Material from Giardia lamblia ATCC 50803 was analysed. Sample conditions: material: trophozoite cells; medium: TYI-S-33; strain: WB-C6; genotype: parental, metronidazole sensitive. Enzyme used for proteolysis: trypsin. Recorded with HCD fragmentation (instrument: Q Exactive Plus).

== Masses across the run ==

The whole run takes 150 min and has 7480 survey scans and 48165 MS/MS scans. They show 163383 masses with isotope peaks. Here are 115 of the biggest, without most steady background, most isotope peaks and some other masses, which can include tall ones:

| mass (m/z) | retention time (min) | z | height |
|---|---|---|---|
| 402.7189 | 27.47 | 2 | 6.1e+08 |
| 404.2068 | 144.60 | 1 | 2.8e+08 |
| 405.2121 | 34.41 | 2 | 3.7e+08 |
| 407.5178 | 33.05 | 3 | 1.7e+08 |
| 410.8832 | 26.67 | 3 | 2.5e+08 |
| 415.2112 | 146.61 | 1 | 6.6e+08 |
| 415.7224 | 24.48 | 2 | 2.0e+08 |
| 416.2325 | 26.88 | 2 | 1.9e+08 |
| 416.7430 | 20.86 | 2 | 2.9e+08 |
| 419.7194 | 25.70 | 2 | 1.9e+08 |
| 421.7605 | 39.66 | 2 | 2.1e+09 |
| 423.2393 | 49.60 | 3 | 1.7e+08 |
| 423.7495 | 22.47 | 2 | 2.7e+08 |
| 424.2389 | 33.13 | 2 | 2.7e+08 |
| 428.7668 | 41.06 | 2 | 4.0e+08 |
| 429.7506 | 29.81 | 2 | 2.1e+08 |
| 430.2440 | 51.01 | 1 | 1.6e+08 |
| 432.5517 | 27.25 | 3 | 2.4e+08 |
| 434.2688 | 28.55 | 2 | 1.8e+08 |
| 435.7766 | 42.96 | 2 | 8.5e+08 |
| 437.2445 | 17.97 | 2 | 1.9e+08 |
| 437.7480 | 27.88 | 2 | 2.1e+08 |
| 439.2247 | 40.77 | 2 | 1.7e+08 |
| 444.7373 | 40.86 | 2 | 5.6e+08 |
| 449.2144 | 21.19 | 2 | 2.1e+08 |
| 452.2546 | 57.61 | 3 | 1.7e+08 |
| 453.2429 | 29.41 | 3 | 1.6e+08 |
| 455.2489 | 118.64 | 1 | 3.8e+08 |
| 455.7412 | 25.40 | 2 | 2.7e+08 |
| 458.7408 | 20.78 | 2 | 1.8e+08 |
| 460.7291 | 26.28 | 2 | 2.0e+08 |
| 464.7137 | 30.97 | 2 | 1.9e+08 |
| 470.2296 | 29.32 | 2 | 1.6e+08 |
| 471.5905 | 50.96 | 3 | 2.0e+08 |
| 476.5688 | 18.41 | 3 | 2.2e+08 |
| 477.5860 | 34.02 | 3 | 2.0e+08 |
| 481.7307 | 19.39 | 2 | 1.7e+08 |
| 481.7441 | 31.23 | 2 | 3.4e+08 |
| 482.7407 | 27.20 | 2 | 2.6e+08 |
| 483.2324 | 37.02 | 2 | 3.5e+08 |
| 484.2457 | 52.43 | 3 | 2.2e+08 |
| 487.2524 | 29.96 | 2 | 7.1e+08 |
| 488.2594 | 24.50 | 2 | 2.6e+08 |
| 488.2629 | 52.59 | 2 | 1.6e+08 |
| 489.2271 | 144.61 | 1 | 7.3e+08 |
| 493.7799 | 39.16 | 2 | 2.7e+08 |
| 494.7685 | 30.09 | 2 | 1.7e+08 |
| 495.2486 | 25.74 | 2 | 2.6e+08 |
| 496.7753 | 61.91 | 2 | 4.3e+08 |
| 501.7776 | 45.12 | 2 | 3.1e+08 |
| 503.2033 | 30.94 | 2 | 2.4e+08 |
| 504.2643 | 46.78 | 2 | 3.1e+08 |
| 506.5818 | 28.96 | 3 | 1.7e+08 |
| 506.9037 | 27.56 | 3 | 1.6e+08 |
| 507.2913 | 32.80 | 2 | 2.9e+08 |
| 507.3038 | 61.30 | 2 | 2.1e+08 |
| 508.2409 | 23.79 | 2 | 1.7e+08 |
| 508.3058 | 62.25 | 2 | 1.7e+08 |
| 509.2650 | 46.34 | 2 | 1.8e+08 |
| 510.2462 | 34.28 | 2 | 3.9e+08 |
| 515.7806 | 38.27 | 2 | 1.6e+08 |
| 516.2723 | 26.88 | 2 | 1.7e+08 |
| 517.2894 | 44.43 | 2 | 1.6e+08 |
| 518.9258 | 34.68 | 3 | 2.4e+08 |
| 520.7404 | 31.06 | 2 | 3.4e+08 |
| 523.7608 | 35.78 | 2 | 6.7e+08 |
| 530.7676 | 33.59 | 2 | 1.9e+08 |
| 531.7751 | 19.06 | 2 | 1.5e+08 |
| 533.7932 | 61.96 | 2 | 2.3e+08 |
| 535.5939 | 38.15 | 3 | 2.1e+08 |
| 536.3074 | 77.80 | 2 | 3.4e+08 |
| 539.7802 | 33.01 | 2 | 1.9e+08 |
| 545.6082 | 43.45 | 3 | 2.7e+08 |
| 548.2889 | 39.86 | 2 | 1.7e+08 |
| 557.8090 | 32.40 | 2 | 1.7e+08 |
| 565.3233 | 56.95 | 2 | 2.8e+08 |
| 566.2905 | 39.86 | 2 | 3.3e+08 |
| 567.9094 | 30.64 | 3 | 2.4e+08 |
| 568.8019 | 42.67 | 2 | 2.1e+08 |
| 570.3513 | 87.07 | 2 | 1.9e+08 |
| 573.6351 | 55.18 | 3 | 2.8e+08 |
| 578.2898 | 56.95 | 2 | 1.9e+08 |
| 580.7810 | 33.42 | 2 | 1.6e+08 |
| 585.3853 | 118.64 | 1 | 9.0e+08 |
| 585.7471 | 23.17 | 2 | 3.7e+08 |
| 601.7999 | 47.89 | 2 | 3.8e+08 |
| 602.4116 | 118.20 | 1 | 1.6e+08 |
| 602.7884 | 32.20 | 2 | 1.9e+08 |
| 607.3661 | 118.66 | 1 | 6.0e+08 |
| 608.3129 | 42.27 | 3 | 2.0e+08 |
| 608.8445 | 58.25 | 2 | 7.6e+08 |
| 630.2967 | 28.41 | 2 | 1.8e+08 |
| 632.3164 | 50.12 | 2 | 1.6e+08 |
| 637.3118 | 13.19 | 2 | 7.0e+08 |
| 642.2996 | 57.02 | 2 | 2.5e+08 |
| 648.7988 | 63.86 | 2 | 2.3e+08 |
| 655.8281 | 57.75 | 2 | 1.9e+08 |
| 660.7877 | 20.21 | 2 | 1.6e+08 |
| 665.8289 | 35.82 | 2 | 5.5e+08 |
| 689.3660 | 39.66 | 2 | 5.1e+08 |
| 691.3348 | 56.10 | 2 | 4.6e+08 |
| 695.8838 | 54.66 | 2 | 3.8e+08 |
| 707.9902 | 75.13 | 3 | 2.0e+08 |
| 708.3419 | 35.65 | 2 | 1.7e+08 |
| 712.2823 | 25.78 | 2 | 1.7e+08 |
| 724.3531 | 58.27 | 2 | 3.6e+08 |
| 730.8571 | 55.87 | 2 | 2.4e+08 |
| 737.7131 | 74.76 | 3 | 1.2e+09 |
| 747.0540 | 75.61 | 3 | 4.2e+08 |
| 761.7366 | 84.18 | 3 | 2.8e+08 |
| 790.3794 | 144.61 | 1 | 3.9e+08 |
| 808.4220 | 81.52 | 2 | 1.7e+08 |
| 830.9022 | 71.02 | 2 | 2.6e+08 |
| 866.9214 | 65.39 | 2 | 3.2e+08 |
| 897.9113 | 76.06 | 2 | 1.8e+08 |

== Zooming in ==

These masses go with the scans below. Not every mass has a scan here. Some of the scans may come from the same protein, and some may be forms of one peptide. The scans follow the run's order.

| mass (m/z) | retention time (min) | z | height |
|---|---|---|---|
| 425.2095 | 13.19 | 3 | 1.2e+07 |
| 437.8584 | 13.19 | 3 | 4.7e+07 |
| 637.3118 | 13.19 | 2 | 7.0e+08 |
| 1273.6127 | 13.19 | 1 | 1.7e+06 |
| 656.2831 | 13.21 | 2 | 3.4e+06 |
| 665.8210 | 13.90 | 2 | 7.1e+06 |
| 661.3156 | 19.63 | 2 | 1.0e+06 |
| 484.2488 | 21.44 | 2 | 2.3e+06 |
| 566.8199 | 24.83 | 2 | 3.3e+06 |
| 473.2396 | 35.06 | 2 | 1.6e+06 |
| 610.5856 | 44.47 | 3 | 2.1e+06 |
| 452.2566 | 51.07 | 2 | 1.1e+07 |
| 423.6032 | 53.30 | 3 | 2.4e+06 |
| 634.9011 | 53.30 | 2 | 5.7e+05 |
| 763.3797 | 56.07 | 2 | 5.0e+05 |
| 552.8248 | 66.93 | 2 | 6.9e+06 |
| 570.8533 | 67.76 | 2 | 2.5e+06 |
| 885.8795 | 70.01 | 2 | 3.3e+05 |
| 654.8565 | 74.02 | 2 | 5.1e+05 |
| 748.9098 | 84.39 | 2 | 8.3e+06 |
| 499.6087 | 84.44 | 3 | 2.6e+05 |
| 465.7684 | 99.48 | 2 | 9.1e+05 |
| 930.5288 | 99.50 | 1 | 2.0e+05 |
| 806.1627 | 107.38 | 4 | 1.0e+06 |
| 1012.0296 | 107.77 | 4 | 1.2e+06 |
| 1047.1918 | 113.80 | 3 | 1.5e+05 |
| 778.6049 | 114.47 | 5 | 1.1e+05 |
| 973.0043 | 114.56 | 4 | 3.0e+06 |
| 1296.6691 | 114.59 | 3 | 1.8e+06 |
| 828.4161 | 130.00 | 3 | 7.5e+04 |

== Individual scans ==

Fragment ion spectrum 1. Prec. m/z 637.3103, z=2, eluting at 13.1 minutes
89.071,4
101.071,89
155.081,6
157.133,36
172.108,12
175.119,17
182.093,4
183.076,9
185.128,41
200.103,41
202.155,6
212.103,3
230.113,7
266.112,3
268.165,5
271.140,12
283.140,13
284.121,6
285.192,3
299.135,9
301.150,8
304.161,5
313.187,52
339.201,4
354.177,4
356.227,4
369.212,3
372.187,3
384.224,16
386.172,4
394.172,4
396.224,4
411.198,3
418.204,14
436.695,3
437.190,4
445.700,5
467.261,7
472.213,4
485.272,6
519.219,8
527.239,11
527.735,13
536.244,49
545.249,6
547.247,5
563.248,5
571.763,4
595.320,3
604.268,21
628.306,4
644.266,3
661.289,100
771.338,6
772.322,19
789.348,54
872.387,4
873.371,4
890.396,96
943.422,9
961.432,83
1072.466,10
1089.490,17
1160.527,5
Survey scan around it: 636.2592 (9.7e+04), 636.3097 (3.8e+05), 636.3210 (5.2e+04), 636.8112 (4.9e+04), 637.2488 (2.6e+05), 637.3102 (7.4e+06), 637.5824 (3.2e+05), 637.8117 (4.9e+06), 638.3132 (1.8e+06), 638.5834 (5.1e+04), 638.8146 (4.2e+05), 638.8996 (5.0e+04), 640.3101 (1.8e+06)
Ions assigned:
y1 175.12
y2 304.16
y3 418.20
y4 547.25
y5 604.27
y6 661.29
y7 789.35
y8 890.40
y8^2+ 445.70
y9 961.43
y10 1089.49
y10^2+ 545.25
y11 1160.53
b2 185.13
b3 313.19
b4 384.22
b5 485.27
y6-NH3 644.27
y7-H2O 771.34
y7-NH3 772.32
y7-H2O^2+ 386.17
y8-H2O 872.39
y8-NH3 873.37
y8-H2O^2+ 436.70
y8-NH3^2+ 437.19
y9-H2O 943.42
y9-H2O^2+ 472.21
y10-NH3 1072.47
y10-H2O^2+ 536.24
y11-H2O^2+ 571.76
b5-H2O 467.26
b6-H2O 595.32
a2 157.13
a3 285.19
a4 356.23
parent-H2O^2+ 628.31
int. AQ-CO 172.11
int. AQ 200.10
int. TQ-H2O 212.10
int. TQ 230.11
int. AQA 271.14
int. QAT-H2O 283.14
int. QAT 301.15
int. AQAT 372.19
immonium Q 101.07
Peptide call: LAQATQGGENER, almost certain, 99%
From: Arginine deiminase (GL50803_00112103, E2RU36)

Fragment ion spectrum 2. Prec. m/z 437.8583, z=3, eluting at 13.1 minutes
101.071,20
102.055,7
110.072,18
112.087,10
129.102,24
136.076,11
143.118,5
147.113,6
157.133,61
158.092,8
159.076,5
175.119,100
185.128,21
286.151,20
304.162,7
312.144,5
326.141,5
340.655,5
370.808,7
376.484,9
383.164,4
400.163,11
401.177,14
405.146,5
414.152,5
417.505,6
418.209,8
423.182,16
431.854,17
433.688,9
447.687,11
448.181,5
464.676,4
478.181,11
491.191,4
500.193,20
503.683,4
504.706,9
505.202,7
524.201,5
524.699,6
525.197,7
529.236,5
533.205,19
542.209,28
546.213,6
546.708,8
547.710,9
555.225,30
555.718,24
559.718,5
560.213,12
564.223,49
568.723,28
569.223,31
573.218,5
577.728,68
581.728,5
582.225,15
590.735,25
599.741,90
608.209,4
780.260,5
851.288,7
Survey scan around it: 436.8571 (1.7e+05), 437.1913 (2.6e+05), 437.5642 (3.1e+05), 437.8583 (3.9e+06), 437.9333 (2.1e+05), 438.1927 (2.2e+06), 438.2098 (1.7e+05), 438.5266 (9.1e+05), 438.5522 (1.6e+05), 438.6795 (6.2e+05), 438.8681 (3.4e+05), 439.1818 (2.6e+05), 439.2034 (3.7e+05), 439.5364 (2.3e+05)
Relative to scan 1, the neutral mass is about 37.95 Da heavier. The peaks in common include that scan's b2, y1, y2 and y3. Moved by the same mass, divided by the ion's charge: that scan's y8^2+ to 464.68, y10^2+ to 564.22.
Ions assigned:
y1 175.12
y2 304.16
y3 418.21
y7^2+ 414.15
y8^2+ 464.68
y9^2+ 500.19
y10^2+ 564.22
y10^3+ 376.48
y11^2+ 599.74
y11^3+ 400.16
b2 185.13
y1-NH3 158.09
y2-H2O 286.15
y3-NH3 401.18
y7-H2O^2+ 405.15
y9-H2O^2+ 491.19
y11-H2O^2+ 590.74
a2 157.13
parent-H2O^3+ 431.85
immonium Q 101.07
immonium E 102.06
immonium R-NH3 112.09
Peptide call: LAQATQGGENER with a calcium ion in place of two protons (+37.947 Da); the site is not settled, highly likely, 90%
From: Arginine deiminase (GL50803_00112103, E2RU36)

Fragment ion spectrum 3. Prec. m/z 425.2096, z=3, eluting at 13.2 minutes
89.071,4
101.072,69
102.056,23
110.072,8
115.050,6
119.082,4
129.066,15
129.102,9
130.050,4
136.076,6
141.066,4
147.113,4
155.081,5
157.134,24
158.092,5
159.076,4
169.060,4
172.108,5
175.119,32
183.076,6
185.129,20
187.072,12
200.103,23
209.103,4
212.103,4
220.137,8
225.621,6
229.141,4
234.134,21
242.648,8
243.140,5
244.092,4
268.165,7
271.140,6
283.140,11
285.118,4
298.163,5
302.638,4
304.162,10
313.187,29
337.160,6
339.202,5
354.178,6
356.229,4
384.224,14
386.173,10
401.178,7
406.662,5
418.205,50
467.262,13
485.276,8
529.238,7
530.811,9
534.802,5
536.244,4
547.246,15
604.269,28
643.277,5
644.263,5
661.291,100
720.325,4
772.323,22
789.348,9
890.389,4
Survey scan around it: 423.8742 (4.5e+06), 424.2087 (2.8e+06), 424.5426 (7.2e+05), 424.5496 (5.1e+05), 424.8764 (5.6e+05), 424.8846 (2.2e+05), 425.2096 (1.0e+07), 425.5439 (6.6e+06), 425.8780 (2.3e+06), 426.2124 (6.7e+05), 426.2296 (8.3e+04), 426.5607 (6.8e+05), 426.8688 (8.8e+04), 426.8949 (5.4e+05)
Same neutral mass as scan 1, at another charge and at about the same time. Recurring here: scan 1's y1, y2, y3, y4, y5, y6, y7 and y8.
Ions assigned:
y1 175.12
y2 304.16
y3 418.21
y4 547.25
y5 604.27
y5^2+ 302.64
y6 661.29
y7 789.35
y8 890.39
b2 185.13
b3 313.19
b4 384.22
b5 485.28
y1-NH3 158.09
y3-NH3 401.18
y4-H2O 529.24
y6-H2O 643.28
y6-NH3 644.26
y7-NH3 772.32
y7-H2O^2+ 386.17
y10-H2O^2+ 536.24
b5-H2O 467.26
a2 157.13
a4 356.23
int. GG 115.05
int. GE-CO 159.08
int. GE-H2O 169.06
int. AQ-CO 172.11
int. GE 187.07
int. AQ 200.10
int. EN 244.09
int. AQA 271.14
immonium Q 101.07
immonium E 102.06
Peptide call: LAQATQGGENER, almost certain, 99%
From: Arginine deiminase (GL50803_00112103, E2RU36)

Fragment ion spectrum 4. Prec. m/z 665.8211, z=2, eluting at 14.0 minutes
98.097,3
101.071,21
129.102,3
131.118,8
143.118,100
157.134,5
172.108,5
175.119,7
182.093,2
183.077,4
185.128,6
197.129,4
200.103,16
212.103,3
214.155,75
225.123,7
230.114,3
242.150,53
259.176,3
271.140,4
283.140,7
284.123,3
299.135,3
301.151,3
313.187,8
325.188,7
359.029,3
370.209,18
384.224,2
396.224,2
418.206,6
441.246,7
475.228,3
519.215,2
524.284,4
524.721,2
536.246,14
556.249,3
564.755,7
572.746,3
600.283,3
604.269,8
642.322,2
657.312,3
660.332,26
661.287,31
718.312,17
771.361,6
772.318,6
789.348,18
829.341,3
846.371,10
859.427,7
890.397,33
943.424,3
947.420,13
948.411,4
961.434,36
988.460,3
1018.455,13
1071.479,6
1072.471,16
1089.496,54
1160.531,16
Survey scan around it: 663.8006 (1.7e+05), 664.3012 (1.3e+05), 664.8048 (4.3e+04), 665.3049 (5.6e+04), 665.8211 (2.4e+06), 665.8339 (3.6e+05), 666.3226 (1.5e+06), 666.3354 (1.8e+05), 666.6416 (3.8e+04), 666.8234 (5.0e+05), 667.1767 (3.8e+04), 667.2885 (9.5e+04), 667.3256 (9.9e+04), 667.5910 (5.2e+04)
Compared with scan 3, this peptide measures about 57.02 Da heavier. The peaks in common include scan 3's y1, y3, y5, y6, y7 and y8. Shifted by that mass: scan 3's b2 to 242.15, b3 to 370.21, b4 to 441.25.
Ions assigned:
y1 175.12
y3 418.21
y5 604.27
y6 661.29
y7 789.35
y8 890.40
y9 961.43
y10 1089.50
y11 1160.53
b2 242.15
b3 370.21
b4 441.25
y7-NH3 772.32
y9-H2O 943.42
y10-H2O 1071.48
y10-NH3 1072.47
y10-H2O^2+ 536.25
b5-H2O 524.28
a1 143.12
a2 214.16
parent-NH3^2+ 657.31
int. AQ-CO 172.11
int. AQ 200.10
int. TQ-H2O 212.10
int. TQ 230.11
int. AQA 271.14
int. QAT-H2O 283.14
int. QAT 301.15
immonium Q 101.07
Peptide call: [+57.0215]-LAQATQGGENER, more likely than not, 75%
From: Arginine deiminase (GL50803_00112103, E2RU36), if the peptide is right

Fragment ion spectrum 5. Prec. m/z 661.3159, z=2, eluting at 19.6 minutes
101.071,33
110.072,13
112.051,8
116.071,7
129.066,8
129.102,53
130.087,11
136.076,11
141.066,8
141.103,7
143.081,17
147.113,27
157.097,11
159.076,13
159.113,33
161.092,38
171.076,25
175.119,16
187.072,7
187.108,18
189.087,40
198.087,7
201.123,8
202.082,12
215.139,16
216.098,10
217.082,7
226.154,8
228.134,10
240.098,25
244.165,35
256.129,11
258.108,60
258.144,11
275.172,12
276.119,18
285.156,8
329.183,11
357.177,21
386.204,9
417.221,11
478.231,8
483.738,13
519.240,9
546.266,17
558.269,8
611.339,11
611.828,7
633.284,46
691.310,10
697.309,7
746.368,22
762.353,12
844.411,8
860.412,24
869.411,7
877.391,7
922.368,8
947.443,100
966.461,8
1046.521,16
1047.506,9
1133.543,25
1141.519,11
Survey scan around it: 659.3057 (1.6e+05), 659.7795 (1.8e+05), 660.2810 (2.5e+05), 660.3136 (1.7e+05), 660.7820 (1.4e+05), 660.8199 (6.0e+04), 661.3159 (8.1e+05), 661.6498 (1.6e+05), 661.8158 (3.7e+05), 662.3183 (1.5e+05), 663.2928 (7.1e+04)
Ions assigned:
y1 147.11
y2 275.17
y4 519.24
y5 633.28
y6 746.37
y7 860.41
y8 947.44
y9 1046.52
y10 1133.54
b2 189.09
b3 276.12
y1-H2O 129.10
y1-NH3 130.09
y2-NH3 258.14
y3-H2O 386.20
y10-H2O^2+ 558.27
b2-H2O 171.08
b3-H2O 258.11
b4-H2O 357.18
a2 161.09
int. SV-CO 159.11
int. SV 187.11
int. SN 202.08
int. NI 228.13
immonium Q 101.07
Peptide call: TSSVSNINDEQK, almost certain, 99%
From: Phospholipid-transporting ATPase IIB (GL50803_00101810, A8BCP4)

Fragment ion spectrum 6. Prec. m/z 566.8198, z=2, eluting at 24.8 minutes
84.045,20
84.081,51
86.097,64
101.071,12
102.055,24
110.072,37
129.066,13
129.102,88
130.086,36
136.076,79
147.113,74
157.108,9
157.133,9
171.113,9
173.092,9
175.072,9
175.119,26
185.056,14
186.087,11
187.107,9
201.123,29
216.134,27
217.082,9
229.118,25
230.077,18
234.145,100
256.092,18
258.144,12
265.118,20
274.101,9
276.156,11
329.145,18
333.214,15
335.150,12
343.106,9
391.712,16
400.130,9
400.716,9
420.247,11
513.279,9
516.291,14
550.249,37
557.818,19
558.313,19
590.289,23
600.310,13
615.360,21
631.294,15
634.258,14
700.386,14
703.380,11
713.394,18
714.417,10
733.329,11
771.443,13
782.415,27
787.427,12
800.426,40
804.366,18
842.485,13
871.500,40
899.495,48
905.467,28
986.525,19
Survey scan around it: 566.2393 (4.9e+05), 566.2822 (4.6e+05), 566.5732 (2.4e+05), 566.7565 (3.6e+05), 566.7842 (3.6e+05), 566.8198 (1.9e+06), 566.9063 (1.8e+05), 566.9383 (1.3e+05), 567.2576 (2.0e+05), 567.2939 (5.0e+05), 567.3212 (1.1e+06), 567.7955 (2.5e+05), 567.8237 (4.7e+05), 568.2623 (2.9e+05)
Ions assigned:
y1 147.11
y2 234.15
y3 333.21
y4 420.25
b4 513.28
b5 600.31
b6 713.39
b7 800.43
b7^2+ 400.72
b8 899.50
b9 986.53
y1-H2O 129.10
y1-NH3 130.09
y2-H2O 216.13
b7-H2O 782.42
b7-H2O^2+ 391.71
a8 871.50
parent-H2O^2+ 557.82
immonium E-H2O 84.05
immonium K-NH3 84.08
immonium L/I 86.10
immonium Q 101.07
immonium E 102.06
Peptide call: RQEVSLSVSK, almost certain, 99%
From: R-SNARE 3 (GL50803_0014469, A8BKZ4)
Probable second peptide in the scan: NDVAVSPDC[+57.0215]R/2 at m/z 566.76, with y1 175.12, b2 230.08, b3 329.15, y2 335.15, y5 634.26, y6 733.33, y7 804.37

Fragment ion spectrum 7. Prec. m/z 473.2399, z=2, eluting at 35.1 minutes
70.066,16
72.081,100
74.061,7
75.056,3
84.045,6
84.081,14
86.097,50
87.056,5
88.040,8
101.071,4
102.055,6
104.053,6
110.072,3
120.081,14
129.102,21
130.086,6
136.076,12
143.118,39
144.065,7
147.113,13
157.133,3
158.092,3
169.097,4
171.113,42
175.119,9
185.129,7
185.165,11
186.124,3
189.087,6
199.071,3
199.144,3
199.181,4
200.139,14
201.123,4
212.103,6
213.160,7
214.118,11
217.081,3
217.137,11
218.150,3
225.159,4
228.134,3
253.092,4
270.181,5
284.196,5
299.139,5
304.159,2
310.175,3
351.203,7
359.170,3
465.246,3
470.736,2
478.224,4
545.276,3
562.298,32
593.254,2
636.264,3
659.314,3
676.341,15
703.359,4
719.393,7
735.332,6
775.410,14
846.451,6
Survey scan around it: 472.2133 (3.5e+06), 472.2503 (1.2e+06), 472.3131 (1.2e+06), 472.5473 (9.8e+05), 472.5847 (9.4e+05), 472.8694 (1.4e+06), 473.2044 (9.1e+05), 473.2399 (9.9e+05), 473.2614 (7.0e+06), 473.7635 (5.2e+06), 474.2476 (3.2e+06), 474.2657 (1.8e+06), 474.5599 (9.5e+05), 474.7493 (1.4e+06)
Ions assigned: nothing assigned
Peptide call: unknown

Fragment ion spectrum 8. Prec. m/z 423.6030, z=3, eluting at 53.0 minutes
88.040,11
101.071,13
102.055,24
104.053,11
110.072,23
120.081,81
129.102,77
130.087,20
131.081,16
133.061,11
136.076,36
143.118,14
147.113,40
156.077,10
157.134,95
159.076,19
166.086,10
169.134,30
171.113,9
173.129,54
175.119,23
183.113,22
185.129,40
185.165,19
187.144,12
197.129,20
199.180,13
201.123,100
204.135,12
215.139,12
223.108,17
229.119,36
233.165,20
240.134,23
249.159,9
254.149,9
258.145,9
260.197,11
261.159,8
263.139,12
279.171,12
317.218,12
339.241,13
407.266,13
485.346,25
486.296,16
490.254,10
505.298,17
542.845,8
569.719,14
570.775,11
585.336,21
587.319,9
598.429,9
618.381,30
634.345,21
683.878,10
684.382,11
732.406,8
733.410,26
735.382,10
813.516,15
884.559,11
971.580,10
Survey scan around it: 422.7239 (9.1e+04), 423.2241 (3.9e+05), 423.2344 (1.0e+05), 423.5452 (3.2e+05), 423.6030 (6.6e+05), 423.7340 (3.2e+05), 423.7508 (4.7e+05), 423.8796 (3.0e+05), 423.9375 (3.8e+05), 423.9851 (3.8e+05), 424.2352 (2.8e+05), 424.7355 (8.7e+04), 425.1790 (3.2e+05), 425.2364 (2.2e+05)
Ions assigned:
y1 147.11
y4 485.35
y5 598.43
y7 813.52
y7^2+ 407.27
y8 884.56
y9 971.58
y9^2+ 486.30
y10^2+ 542.85
b2 185.13
y1-H2O 129.10
y1-NH3 130.09
a2 157.13
int. PLK 339.24
immonium Q 101.07
Peptide call: ALLSASQLPLKK, almost certain, 99%
From: R-SNARE 3 (GL50803_0014469, A8BKZ4)

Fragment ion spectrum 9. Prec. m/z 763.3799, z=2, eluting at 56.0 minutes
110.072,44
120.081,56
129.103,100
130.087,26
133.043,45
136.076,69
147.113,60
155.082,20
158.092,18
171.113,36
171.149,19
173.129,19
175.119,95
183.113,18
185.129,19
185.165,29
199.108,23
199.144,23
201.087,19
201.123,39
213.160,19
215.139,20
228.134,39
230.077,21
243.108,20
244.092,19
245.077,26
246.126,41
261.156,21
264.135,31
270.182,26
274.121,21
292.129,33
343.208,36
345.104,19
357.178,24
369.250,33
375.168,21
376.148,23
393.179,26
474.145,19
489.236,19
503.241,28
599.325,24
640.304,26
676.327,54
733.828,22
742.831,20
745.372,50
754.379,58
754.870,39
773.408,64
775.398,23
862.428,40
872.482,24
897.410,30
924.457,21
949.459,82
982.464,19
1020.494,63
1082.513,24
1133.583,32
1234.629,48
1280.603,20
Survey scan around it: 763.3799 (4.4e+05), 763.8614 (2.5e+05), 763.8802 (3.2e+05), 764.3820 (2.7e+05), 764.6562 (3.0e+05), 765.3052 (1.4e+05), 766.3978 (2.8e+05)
Ions assigned:
y1 175.12
y6 676.33
y7 775.40
y8 862.43
y9 949.46
y10 1020.49
y11 1133.58
y12 1234.63
b2 292.13
b3 393.18
y1-NH3 158.09
b2-H2O 274.12
b3-H2O 375.17
b3-NH3 376.15
b4-NH3 489.24
a2 264.14
parent-H2O^2+ 754.38
parent-NH3^2+ 754.87
immonium Y 136.08
Peptide call: QYTLASSVGTDVER, almost certain, 99%
From: Intraflagellar transport protein 88 (GL50803_0016660, A0A644F649)

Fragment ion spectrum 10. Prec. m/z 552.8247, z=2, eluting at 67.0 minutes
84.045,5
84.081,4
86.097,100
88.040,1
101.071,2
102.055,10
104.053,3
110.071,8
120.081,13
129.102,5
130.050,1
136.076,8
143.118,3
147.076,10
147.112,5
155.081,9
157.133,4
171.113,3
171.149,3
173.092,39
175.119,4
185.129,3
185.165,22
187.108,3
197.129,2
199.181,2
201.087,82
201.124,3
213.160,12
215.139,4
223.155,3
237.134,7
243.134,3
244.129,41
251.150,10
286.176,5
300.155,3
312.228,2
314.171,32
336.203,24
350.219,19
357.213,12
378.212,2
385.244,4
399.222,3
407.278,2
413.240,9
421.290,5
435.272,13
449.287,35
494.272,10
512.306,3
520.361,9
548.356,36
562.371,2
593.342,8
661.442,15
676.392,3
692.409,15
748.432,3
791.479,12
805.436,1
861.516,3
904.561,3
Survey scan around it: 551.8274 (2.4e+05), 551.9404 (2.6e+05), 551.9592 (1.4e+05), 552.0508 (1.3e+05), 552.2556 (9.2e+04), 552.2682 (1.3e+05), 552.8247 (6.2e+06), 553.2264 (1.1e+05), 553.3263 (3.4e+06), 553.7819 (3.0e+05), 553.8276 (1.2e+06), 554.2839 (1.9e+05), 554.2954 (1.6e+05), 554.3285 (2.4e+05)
Ions assigned:
y1 147.08
y2 244.13
y3 357.21
y4 494.27
y5 593.34
y6 692.41
y7 791.48
y8 904.56
b2 201.09
b3 314.17
b4 413.24
b5 512.31
b7 748.43
b8 861.52
y1-NH3 130.05
a2 173.09
a3 286.18
a4 385.24
int. IV-CO 185.17
int. IV 213.16
int. EI-CO 215.14
int. HL-CO 223.16
int. VH 237.13
int. EI 243.13
int. HL 251.15
int. IVV 312.23
int. VVH 336.20
int. VHL 350.22
int. VVVH 435.27
int. VVHL 449.29
immonium E-H2O 84.05
immonium L/I 86.10
immonium Q 101.07
immonium E 102.06
immonium H 110.07
Peptide call: AEIVVVHLPQ, almost certain, 99%
From: Arginine deiminase (GL50803_00112103, E2RU36)

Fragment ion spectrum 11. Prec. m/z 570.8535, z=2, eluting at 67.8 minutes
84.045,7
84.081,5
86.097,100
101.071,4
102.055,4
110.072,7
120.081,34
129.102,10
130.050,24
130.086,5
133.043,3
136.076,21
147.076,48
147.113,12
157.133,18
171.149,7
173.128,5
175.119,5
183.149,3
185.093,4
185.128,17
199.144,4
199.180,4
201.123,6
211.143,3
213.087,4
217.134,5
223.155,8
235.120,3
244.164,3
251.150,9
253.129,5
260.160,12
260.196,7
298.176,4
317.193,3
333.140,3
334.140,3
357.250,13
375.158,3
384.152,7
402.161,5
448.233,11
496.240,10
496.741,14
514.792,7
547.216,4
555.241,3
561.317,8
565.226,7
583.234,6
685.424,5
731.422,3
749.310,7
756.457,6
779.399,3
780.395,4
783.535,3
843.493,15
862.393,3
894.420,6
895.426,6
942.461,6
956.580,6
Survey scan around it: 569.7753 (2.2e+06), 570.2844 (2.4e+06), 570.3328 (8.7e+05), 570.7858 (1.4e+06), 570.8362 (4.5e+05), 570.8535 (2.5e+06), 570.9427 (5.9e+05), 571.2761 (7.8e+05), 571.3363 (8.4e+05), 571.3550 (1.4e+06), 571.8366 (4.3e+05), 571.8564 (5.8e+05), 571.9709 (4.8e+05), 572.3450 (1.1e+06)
Compared with scan 8, this peptide measures about 128.09 Da lighter. Shared peaks include that scan's b2 and y1. Shifted by that mass: that scan's y4 to 357.25 (y3 here), y7 to 685.42 (y6 here), y8 to 756.46 (y7 here), y9 to 843.49 (y8 here).
Ions assigned:
y1 147.11
y2 260.20
y3 357.25
y6 685.42
y7 756.46
y8 843.49
y9 956.58
b2 185.13
y1-H2O 129.10
y1-NH3 130.09
a2 157.13
immonium Q-NH3 84.05
immonium K-NH3 84.08
immonium L/I 86.10
immonium Q 101.07
Peptide call: ALLSASQLPLK, almost certain, 99%
From: R-SNARE 3 (GL50803_0014469, A8BKZ4)

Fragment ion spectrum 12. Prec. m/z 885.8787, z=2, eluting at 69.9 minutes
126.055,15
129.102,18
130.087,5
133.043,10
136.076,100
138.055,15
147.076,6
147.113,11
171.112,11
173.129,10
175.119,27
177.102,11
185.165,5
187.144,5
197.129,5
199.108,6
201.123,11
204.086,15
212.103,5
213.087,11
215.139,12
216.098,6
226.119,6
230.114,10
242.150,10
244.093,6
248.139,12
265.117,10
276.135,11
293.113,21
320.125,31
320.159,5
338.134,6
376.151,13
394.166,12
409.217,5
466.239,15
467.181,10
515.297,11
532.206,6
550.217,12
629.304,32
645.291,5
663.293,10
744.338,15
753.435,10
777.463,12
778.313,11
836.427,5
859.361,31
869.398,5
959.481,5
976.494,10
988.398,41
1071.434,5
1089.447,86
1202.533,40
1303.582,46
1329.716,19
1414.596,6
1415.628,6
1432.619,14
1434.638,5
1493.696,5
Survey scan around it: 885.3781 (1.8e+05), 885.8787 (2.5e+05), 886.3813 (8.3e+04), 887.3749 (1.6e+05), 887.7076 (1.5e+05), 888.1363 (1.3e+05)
Ions assigned:
y1 175.12
y3 409.22
y4 466.24
y5 629.30
y6 744.34
y7 859.36
y8 988.40
y9 1089.45
y10 1202.53
y11 1303.58
y12 1432.62
b3 338.13
b4 467.18
y9-H2O 1071.43
y12-H2O 1414.60
b3-H2O 320.13
b5-H2O 550.22
b6-H2O 663.29
a2 147.08
int. TL-CO 187.14
int. TL-H2O 197.13
int. TL 215.14
int. YE-CO 265.12
int. YE 293.11
immonium Y 136.08
Peptide call: SSYETLTEDDYGSFR picked at isotope +1, almost certain, 99%
From: Phospholipid-transporting ATPase IIB (GL50803_00101810, A8BCP4)

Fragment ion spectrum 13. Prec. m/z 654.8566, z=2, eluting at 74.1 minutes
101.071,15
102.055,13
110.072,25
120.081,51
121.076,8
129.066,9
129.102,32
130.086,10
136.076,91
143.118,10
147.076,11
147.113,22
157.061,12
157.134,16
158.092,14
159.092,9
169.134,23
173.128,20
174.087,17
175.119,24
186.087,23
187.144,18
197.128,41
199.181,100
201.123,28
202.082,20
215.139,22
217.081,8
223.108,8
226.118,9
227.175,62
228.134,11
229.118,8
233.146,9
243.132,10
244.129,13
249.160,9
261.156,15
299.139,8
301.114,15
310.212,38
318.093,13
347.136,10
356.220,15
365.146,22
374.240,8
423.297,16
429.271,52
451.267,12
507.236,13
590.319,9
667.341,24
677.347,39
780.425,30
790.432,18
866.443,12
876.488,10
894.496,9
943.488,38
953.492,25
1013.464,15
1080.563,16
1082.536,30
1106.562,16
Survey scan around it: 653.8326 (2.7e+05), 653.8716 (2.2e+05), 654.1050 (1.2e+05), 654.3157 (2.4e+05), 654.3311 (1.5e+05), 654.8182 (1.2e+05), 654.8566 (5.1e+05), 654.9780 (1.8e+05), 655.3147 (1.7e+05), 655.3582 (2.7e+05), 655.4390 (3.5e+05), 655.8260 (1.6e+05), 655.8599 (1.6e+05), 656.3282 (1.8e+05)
Ions assigned:
y1 147.11
y2 261.16
y3 374.24
y5 590.32
y6 677.35
y7 790.43
y8 953.49
y9 1082.54
b2 227.18
b3 356.22
y1-H2O 129.10
y1-NH3 130.09
y2-NH3 244.13
a2 199.18
immonium E 102.06
immonium Y 136.08
Peptide call: LLEYISSELNK, about even, 50%; else LLEYLSSELNK, about even, 50%
Mass alone cannot separate the I and L versions.
From: Phospholipid-transporting ATPase IIB (GL50803_00101810, A8BCP4)

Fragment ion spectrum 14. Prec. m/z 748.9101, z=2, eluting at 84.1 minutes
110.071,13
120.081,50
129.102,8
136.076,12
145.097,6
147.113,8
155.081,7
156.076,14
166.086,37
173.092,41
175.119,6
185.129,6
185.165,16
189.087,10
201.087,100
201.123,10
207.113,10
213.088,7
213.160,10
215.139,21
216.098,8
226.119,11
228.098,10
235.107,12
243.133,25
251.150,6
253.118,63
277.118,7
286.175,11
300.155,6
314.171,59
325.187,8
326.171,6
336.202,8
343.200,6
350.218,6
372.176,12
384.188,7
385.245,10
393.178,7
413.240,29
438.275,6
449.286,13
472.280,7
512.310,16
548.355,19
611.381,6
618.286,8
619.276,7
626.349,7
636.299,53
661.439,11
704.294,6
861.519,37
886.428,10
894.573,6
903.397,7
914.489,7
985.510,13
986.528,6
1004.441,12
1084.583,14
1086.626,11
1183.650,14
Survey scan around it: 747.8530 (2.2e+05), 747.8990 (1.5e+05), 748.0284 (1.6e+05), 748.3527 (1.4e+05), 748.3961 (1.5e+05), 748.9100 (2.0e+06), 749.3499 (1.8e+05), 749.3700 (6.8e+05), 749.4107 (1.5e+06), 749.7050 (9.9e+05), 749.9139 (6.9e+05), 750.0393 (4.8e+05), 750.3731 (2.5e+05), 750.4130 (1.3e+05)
Compared with scan 10, the neutral mass is about 392.17 Da heavier. Shared peaks include that scan's b2, b3, b4, b5 and b8. Shifted by that mass: that scan's y2 to 636.30 (y6 here), y5 to 985.51 (y9 here), y6 to 1084.58 (y10 here), y7 to 1183.65 (y11 here).
Ions assigned:
y1 166.09
y2 253.12
y6 636.30
y9 985.51
y10 1084.58
y11 1183.65
b2 201.09
b3 314.17
b4 413.24
b5 512.31
b6 611.38
b8 861.52
b10 1086.63
y2-H2O 235.11
y4-H2O 393.18
y6-H2O 618.29
y6-NH3 619.28
a2 173.09
a3 286.18
a4 385.25
int. IV-CO 185.17
int. TS 189.09
int. IV 213.16
int. EI-CO 215.14
int. PQ 226.12
int. EI 243.13
int. HL 251.15
int. VVH 336.20
int. VHL 350.22
int. PQGT 384.19
int. VVHL 449.29
immonium H 110.07
immonium F 120.08
Peptide call: AEIVVVHLPQGTSF, almost certain, 99%
From: Arginine deiminase (GL50803_00112103, E2RU36)

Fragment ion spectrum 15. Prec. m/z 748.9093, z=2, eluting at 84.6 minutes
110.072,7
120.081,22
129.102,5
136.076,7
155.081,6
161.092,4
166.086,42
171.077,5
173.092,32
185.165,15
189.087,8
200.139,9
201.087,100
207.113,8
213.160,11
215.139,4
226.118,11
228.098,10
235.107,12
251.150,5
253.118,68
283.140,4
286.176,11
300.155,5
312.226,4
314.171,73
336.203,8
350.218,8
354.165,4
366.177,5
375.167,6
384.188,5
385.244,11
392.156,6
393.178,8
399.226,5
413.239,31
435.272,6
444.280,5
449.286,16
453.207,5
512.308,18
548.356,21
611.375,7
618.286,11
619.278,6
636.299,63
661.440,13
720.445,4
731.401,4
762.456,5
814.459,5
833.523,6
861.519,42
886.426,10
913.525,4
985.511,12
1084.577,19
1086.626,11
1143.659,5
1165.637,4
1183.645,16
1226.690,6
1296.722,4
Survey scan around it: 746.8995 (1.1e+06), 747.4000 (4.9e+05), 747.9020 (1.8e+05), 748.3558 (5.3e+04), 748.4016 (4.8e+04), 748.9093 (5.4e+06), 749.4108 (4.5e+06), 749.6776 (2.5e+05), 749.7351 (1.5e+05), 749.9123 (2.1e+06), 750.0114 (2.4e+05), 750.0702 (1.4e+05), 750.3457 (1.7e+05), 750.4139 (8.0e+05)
The same precursor as scan 14. Shared peaks include that scan's b8, b10, y1, y2, y6, y9, y10 and y11.
Ions assigned:
y1 166.09
y2 253.12
y3 354.17
y6 636.30
y9 985.51
y10 1084.58
y11 1183.65
y12 1296.72
b2 201.09
b3 314.17
b4 413.24
b5 512.31
b6 611.38
b8 861.52
b10 1086.63
b11 1143.66
y2-H2O 235.11
y4-H2O 393.18
y6-H2O 618.29
y11-H2O 1165.64
b12-H2O 1226.69
a2 173.09
a3 286.18
a4 385.24
a8 833.52
int. TS-CO 161.09
int. TS-H2O 171.08
int. IV-CO 185.17
int. TS 189.09
int. IV 213.16
int. PQ 226.12
int. HL 251.15
int. PQG 283.14
int. IVV 312.23
int. VVH 336.20
int. VHL 350.22
int. PQGT 384.19
int. VVVH 435.27
int. VVHL 449.29
immonium H 110.07
immonium F 120.08
Peptide call: AEIVVVHLPQGTSF, almost certain, 99%
From: Arginine deiminase (GL50803_00112103, E2RU36)

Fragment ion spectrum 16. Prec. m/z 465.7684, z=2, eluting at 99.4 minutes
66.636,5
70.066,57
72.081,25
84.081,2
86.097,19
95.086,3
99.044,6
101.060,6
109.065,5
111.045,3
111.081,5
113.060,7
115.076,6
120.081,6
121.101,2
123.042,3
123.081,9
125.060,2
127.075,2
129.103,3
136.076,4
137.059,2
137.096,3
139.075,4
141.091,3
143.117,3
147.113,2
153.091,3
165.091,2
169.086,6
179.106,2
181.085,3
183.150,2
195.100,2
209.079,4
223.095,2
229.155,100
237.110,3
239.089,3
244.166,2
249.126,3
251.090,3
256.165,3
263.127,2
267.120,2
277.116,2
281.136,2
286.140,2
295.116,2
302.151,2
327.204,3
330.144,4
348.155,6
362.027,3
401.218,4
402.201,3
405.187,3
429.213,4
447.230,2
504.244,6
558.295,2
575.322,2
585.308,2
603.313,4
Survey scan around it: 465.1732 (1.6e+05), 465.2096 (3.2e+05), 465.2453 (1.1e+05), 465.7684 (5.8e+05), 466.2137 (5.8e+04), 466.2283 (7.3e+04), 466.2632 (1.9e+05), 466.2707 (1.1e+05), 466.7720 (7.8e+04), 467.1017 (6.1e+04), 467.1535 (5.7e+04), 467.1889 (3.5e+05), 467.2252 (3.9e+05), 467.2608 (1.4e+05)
Ions assigned:
y2 229.16
b2 277.12
b3 348.16
b6 603.31
b3-H2O 330.14
b4-H2O 429.21
b6-H2O 585.31
a2 249.13
a6 575.32
int. VVG 256.17
int. AVVG 327.20
immonium P 70.07
immonium V 72.08
immonium L/I 86.10
immonium F 120.08
Peptide call: EFAVVGVPL, highly likely, 95%
From: R-SNARE 3 (GL50803_0014469, A8BKZ4)

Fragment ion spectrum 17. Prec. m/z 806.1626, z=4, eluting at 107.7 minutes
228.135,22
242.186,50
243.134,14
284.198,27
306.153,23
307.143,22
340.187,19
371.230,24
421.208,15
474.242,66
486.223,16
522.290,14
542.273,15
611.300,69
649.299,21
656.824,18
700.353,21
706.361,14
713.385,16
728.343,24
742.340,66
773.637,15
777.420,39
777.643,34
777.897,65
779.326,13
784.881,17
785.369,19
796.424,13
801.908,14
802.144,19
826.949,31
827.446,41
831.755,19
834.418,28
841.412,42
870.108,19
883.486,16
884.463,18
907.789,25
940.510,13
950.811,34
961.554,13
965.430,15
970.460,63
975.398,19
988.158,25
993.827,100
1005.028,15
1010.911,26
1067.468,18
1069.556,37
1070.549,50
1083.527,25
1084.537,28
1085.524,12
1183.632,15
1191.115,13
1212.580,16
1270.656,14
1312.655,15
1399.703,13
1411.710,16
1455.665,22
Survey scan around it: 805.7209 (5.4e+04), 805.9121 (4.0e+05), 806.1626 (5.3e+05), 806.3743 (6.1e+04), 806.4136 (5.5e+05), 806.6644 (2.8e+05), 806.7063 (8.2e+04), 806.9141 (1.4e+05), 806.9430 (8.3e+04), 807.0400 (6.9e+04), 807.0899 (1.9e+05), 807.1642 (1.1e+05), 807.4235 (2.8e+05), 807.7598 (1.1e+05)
Ions assigned: nothing assigned
Peptide call: not identified

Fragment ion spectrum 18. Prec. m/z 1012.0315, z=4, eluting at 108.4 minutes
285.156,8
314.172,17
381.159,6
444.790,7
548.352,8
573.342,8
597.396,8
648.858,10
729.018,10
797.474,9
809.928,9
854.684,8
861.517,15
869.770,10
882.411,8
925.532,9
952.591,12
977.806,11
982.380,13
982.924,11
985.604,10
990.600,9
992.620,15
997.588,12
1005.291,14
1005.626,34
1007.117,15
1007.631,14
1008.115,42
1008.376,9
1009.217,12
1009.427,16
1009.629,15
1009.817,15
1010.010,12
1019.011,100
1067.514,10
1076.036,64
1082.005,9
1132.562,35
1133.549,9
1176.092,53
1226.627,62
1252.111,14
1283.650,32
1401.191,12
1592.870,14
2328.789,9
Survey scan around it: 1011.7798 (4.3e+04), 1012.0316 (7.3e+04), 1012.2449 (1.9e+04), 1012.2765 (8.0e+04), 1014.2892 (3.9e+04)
Ions assigned:
y4 573.34
y17^2+ 1019.01
y18^2+ 1076.04
y19^2+ 1132.56
y20^2+ 1176.09
y21^2+ 1226.63
b3 314.17
b8 861.52
y17-H2O^2+ 1010.01
y18-NH3^2+ 1067.51
int. GNL 285.16
Peptide call: AEIVVVHLPQGTSFLTSLNPEGNLLEEPIC[+57.0215]PDELRR picked at isotope +2, about even, 60%
From: Arginine deiminase (GL50803_00112103, E2RU36), if the peptide is right

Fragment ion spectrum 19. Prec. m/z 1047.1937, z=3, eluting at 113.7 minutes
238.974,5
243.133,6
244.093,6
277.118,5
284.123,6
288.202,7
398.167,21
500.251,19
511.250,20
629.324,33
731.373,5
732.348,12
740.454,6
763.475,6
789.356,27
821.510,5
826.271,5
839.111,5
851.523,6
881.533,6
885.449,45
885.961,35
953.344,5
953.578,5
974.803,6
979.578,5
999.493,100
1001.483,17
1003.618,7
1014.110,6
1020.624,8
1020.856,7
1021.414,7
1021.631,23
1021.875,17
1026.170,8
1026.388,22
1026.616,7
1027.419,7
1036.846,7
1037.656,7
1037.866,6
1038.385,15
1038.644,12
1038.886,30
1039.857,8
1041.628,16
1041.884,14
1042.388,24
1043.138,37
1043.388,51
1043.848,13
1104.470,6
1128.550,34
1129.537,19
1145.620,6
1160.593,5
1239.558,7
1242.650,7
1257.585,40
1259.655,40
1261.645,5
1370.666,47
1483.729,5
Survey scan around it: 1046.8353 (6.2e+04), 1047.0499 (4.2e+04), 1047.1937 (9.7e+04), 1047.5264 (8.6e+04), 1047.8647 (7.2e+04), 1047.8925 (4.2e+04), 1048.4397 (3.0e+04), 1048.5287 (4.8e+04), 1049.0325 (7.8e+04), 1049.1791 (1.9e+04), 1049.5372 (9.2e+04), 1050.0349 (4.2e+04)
Ions assigned:
y2 288.20
y5 629.32
y6 789.36
y8 999.49
y8^2+ 500.25
y9 1128.55
y10 1257.59
y11 1370.67
y12 1483.73
b7 731.37
b11 1145.62
b12 1259.66
y10-H2O 1239.56
b12-NH3 1242.65
int. PEG 284.12
int. NPEG 398.17
int. PEGNL 511.25
Peptide call: LPQGTSFLTSLNPEGNLLEEPIC[+57.0215]PDELR, highly likely, 90%
From: Arginine deiminase (GL50803_00112103, E2RU36)

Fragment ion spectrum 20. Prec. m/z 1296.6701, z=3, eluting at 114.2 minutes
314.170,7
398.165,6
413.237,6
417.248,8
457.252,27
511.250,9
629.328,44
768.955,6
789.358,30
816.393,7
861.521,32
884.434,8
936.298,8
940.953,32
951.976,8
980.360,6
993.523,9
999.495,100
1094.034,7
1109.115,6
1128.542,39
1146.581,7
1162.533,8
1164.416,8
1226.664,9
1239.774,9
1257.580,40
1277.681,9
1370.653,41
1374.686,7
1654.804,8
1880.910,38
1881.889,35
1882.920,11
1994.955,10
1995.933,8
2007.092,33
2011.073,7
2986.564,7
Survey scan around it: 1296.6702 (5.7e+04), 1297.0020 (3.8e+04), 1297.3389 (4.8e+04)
Ions assigned:
y3 417.25
y5 629.33
y6 789.36
y8 999.50
y9 1128.54
y10 1257.58
y11 1370.65
y14 1654.80
y16 1880.91
y16^2+ 940.95
y17 1994.96
b3 314.17
b4 413.24
b8 861.52
b19 2007.09
y7-H2O 884.43
int. NPEG 398.17
int. PEGNL 511.25
Peptide call: AEIVVVHLPQGTSFLTSLNPEGNLLEEPIC[+57.0215]PDELR picked at isotope +1, highly likely, 90%
From: Arginine deiminase (GL50803_00112103, E2RU36)

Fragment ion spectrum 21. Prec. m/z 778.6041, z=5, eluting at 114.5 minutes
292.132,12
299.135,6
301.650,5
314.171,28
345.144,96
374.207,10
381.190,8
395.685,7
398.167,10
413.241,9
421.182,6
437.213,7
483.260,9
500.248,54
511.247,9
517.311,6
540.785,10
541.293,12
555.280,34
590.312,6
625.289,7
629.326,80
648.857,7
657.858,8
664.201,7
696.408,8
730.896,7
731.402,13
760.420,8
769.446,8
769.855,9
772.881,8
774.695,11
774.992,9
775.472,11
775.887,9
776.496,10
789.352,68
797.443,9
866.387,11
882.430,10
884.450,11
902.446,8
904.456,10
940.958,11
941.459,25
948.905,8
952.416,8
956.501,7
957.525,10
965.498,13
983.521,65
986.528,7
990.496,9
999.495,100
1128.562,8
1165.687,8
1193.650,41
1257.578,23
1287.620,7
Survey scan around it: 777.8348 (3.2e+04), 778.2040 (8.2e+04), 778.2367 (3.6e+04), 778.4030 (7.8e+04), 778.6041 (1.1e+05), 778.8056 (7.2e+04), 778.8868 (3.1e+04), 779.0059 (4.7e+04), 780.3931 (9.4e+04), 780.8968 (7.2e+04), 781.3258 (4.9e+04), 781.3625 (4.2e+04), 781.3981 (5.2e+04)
Ions assigned:
y5 629.33
y6 789.35
y7 902.45
y8 999.50
y8^2+ 500.25
y10 1257.58
y16^2+ 940.96
b3 314.17
b4 413.24
b13-NH3^2+ 657.86
b14-H2O^2+ 730.90
int. NPEG 398.17
b14-H2O^2+ 13C 731.40
y16^2+ 13C 941.46
Peptide call: AEIVVVHLPQGTSFLTSLNPEGNLLEEPIC[+57.0215]PDELR picked at isotope +2, about even, 55%
From: Arginine deiminase (GL50803_00112103, E2RU36), if the peptide is right

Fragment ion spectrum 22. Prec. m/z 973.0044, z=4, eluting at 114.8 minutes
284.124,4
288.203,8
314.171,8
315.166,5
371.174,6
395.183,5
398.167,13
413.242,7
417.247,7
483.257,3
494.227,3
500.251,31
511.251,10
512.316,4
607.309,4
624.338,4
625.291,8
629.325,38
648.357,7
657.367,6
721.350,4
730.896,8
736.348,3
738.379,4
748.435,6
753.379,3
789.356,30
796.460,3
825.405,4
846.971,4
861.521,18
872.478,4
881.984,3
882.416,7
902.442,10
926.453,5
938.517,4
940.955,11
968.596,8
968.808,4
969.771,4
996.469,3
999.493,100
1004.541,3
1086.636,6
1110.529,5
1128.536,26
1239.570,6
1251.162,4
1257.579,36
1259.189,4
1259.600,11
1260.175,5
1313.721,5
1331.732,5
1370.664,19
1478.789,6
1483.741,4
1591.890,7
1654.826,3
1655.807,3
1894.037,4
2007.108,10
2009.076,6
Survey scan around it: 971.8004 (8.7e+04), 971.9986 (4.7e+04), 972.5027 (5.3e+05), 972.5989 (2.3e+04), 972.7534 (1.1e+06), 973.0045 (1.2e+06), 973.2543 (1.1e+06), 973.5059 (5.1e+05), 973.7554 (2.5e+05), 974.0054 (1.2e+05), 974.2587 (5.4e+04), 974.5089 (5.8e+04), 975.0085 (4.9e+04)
Ions assigned:
y2 288.20
y3 417.25
y5 629.33
y5^2+ 315.17
y6 789.36
y6^2+ 395.18
y7 902.44
y8 999.49
y8^2+ 500.25
y9 1128.54
y10 1257.58
y11 1370.66
y12 1483.74
y14 1654.83
y16^2+ 940.96
b3 314.17
b4 413.24
b7 748.44
b8 861.52
b10 1086.64
b13 1331.73
b14 1478.79
b15 1591.89
b16^2+ 846.97
b19 2007.11
y9-H2O 1110.53
y10-H2O 1239.57
b13-H2O 1313.72
b13-H2O^2+ 657.37
b14-H2O^2+ 730.90
b17-NH3^2+ 881.98
b18-NH3^2+ 938.52
int. PEG 284.12
int. PIC[+57.0215] 371.17
int. NPEG 398.17
int. PEGNL 511.25
int. PEGNLL 624.34
Peptide call: AEIVVVHLPQGTSFLTSLNPEGNLLEEPIC[+57.0215]PDELR picked at isotope +2, almost certain, 98%
From: Arginine deiminase (GL50803_00112103, E2RU36)

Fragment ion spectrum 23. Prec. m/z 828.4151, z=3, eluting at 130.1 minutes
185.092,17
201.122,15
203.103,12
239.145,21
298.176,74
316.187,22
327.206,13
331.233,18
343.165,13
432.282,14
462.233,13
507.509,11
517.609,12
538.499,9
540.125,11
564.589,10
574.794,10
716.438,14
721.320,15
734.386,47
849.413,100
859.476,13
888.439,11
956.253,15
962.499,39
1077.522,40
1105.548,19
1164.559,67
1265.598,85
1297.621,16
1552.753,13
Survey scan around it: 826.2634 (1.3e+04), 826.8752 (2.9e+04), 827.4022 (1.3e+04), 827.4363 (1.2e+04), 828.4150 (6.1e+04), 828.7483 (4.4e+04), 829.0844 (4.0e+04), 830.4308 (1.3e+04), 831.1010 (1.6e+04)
Ions assigned:
y3 331.23
y4 432.28
y7 734.39
y8 849.41
y9 962.50
y10 1077.52
y11 1164.56
y12 1265.60
b2 203.10
b3 316.19
b10 1105.55
b2-H2O 185.09
b3-H2O 298.18
int. NSFL 462.23
Peptide call: TTLVNSFLNDITSDLDGNMTAIK, almost certain, 99%
From: R-SNARE 3 (GL50803_0014469, A8BKZ4)

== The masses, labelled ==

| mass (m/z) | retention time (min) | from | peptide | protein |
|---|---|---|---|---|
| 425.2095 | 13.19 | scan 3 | LAQATQGGENER | Arginine deiminase (E2RU36) |
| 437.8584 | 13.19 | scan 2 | LAQATQGGENER + a calcium ion in place of two protons (+37.947 Da) (site open) | Arginine deiminase (E2RU36) |
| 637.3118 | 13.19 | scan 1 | LAQATQGGENER | Arginine deiminase (E2RU36) |
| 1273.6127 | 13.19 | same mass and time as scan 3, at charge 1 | LAQATQGGENER | Arginine deiminase (E2RU36) |
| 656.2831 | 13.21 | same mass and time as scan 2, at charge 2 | LAQATQGGENER, carrying a calcium ion in place of two protons (+37.947 Da) at an undetermined site | Arginine deiminase (E2RU36) |
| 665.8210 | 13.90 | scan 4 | [+57.0215]-LAQATQGGENER (uncertain) | Arginine deiminase (E2RU36), if the peptide is right |
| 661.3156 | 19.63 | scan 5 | TSSVSNINDEQK | Phospholipid-transporting ATPase IIB (A8BCP4) |
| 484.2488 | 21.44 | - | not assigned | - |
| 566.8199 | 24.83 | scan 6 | RQEVSLSVSK | R-SNARE 3 (A8BKZ4) |
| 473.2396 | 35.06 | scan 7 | not assigned | - |
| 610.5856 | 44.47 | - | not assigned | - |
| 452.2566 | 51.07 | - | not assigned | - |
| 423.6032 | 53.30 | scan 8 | ALLSASQLPLKK | R-SNARE 3 (A8BKZ4) |
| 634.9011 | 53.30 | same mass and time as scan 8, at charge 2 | ALLSASQLPLKK | R-SNARE 3 (A8BKZ4) |
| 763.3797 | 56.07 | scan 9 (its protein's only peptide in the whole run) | QYTLASSVGTDVER | GL50803_0016660 (rests on one peptide) |
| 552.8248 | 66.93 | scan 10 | AEIVVVHLPQ | Arginine deiminase (E2RU36) |
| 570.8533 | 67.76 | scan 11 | ALLSASQLPLK | R-SNARE 3 (A8BKZ4) |
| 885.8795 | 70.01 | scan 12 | SSYETLTEDDYGSFR picked at isotope +1 | Phospholipid-transporting ATPase IIB (A8BCP4) |
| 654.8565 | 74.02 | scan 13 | LLEYISSELNK (I or L uncertain) | Phospholipid-transporting ATPase IIB (A8BCP4) |
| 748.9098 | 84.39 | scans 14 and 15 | AEIVVVHLPQGTSF | Arginine deiminase (E2RU36) |
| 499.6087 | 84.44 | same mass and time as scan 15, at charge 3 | AEIVVVHLPQGTSF | Arginine deiminase (E2RU36) |
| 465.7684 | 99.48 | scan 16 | EFAVVGVPL | R-SNARE 3 (A8BKZ4) |
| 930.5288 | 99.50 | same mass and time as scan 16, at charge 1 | EFAVVGVPL | R-SNARE 3 (A8BKZ4) |
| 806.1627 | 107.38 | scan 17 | not assigned | - |
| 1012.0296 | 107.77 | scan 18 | AEIVVVHLPQGTSFLTSLNPEGNLLEEPIC[+57.0215]PDELRR picked at isotope +2 (uncertain) | Arginine deiminase (E2RU36), if the peptide is right |
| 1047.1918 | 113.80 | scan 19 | LPQGTSFLTSLNPEGNLLEEPIC[+57.0215]PDELR | Arginine deiminase (E2RU36) |
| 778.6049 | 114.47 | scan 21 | AEIVVVHLPQGTSFLTSLNPEGNLLEEPIC[+57.0215]PDELR picked at isotope +2 (uncertain) | Arginine deiminase (E2RU36), if the peptide is right |
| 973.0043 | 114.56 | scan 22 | AEIVVVHLPQGTSFLTSLNPEGNLLEEPIC[+57.0215]PDELR picked at isotope +2 | Arginine deiminase (E2RU36) |
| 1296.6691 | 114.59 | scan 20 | AEIVVVHLPQGTSFLTSLNPEGNLLEEPIC[+57.0215]PDELR picked at isotope +1 | Arginine deiminase (E2RU36) |
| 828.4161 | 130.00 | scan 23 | TTLVNSFLNDITSDLDGNMTAIK | R-SNARE 3 (A8BKZ4) |

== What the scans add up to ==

- Scans 1, 2, 3, 10, 14, 15, 19, 20 and 22: 5 peptides of Arginine deiminase (GL50803_00112103, E2RU36). These scans cover residues 11-57 of its 580 residues. Scans 4, 18 and 21 may belong here too.
- Scans 5, 12 and 13: 3 peptides of Phospholipid-transporting ATPase IIB (GL50803_00101810, A8BCP4). These scans cover residues 521-535, 599-610 and 978-988 of its 1432 residues.
- Scans 6, 8, 11, 16 and 23: 5 peptides of R-SNARE 3 (GL50803_0014469, A8BKZ4). These scans cover residues 30-39, 74-82, 96-118 and 132-143 of its 239 residues.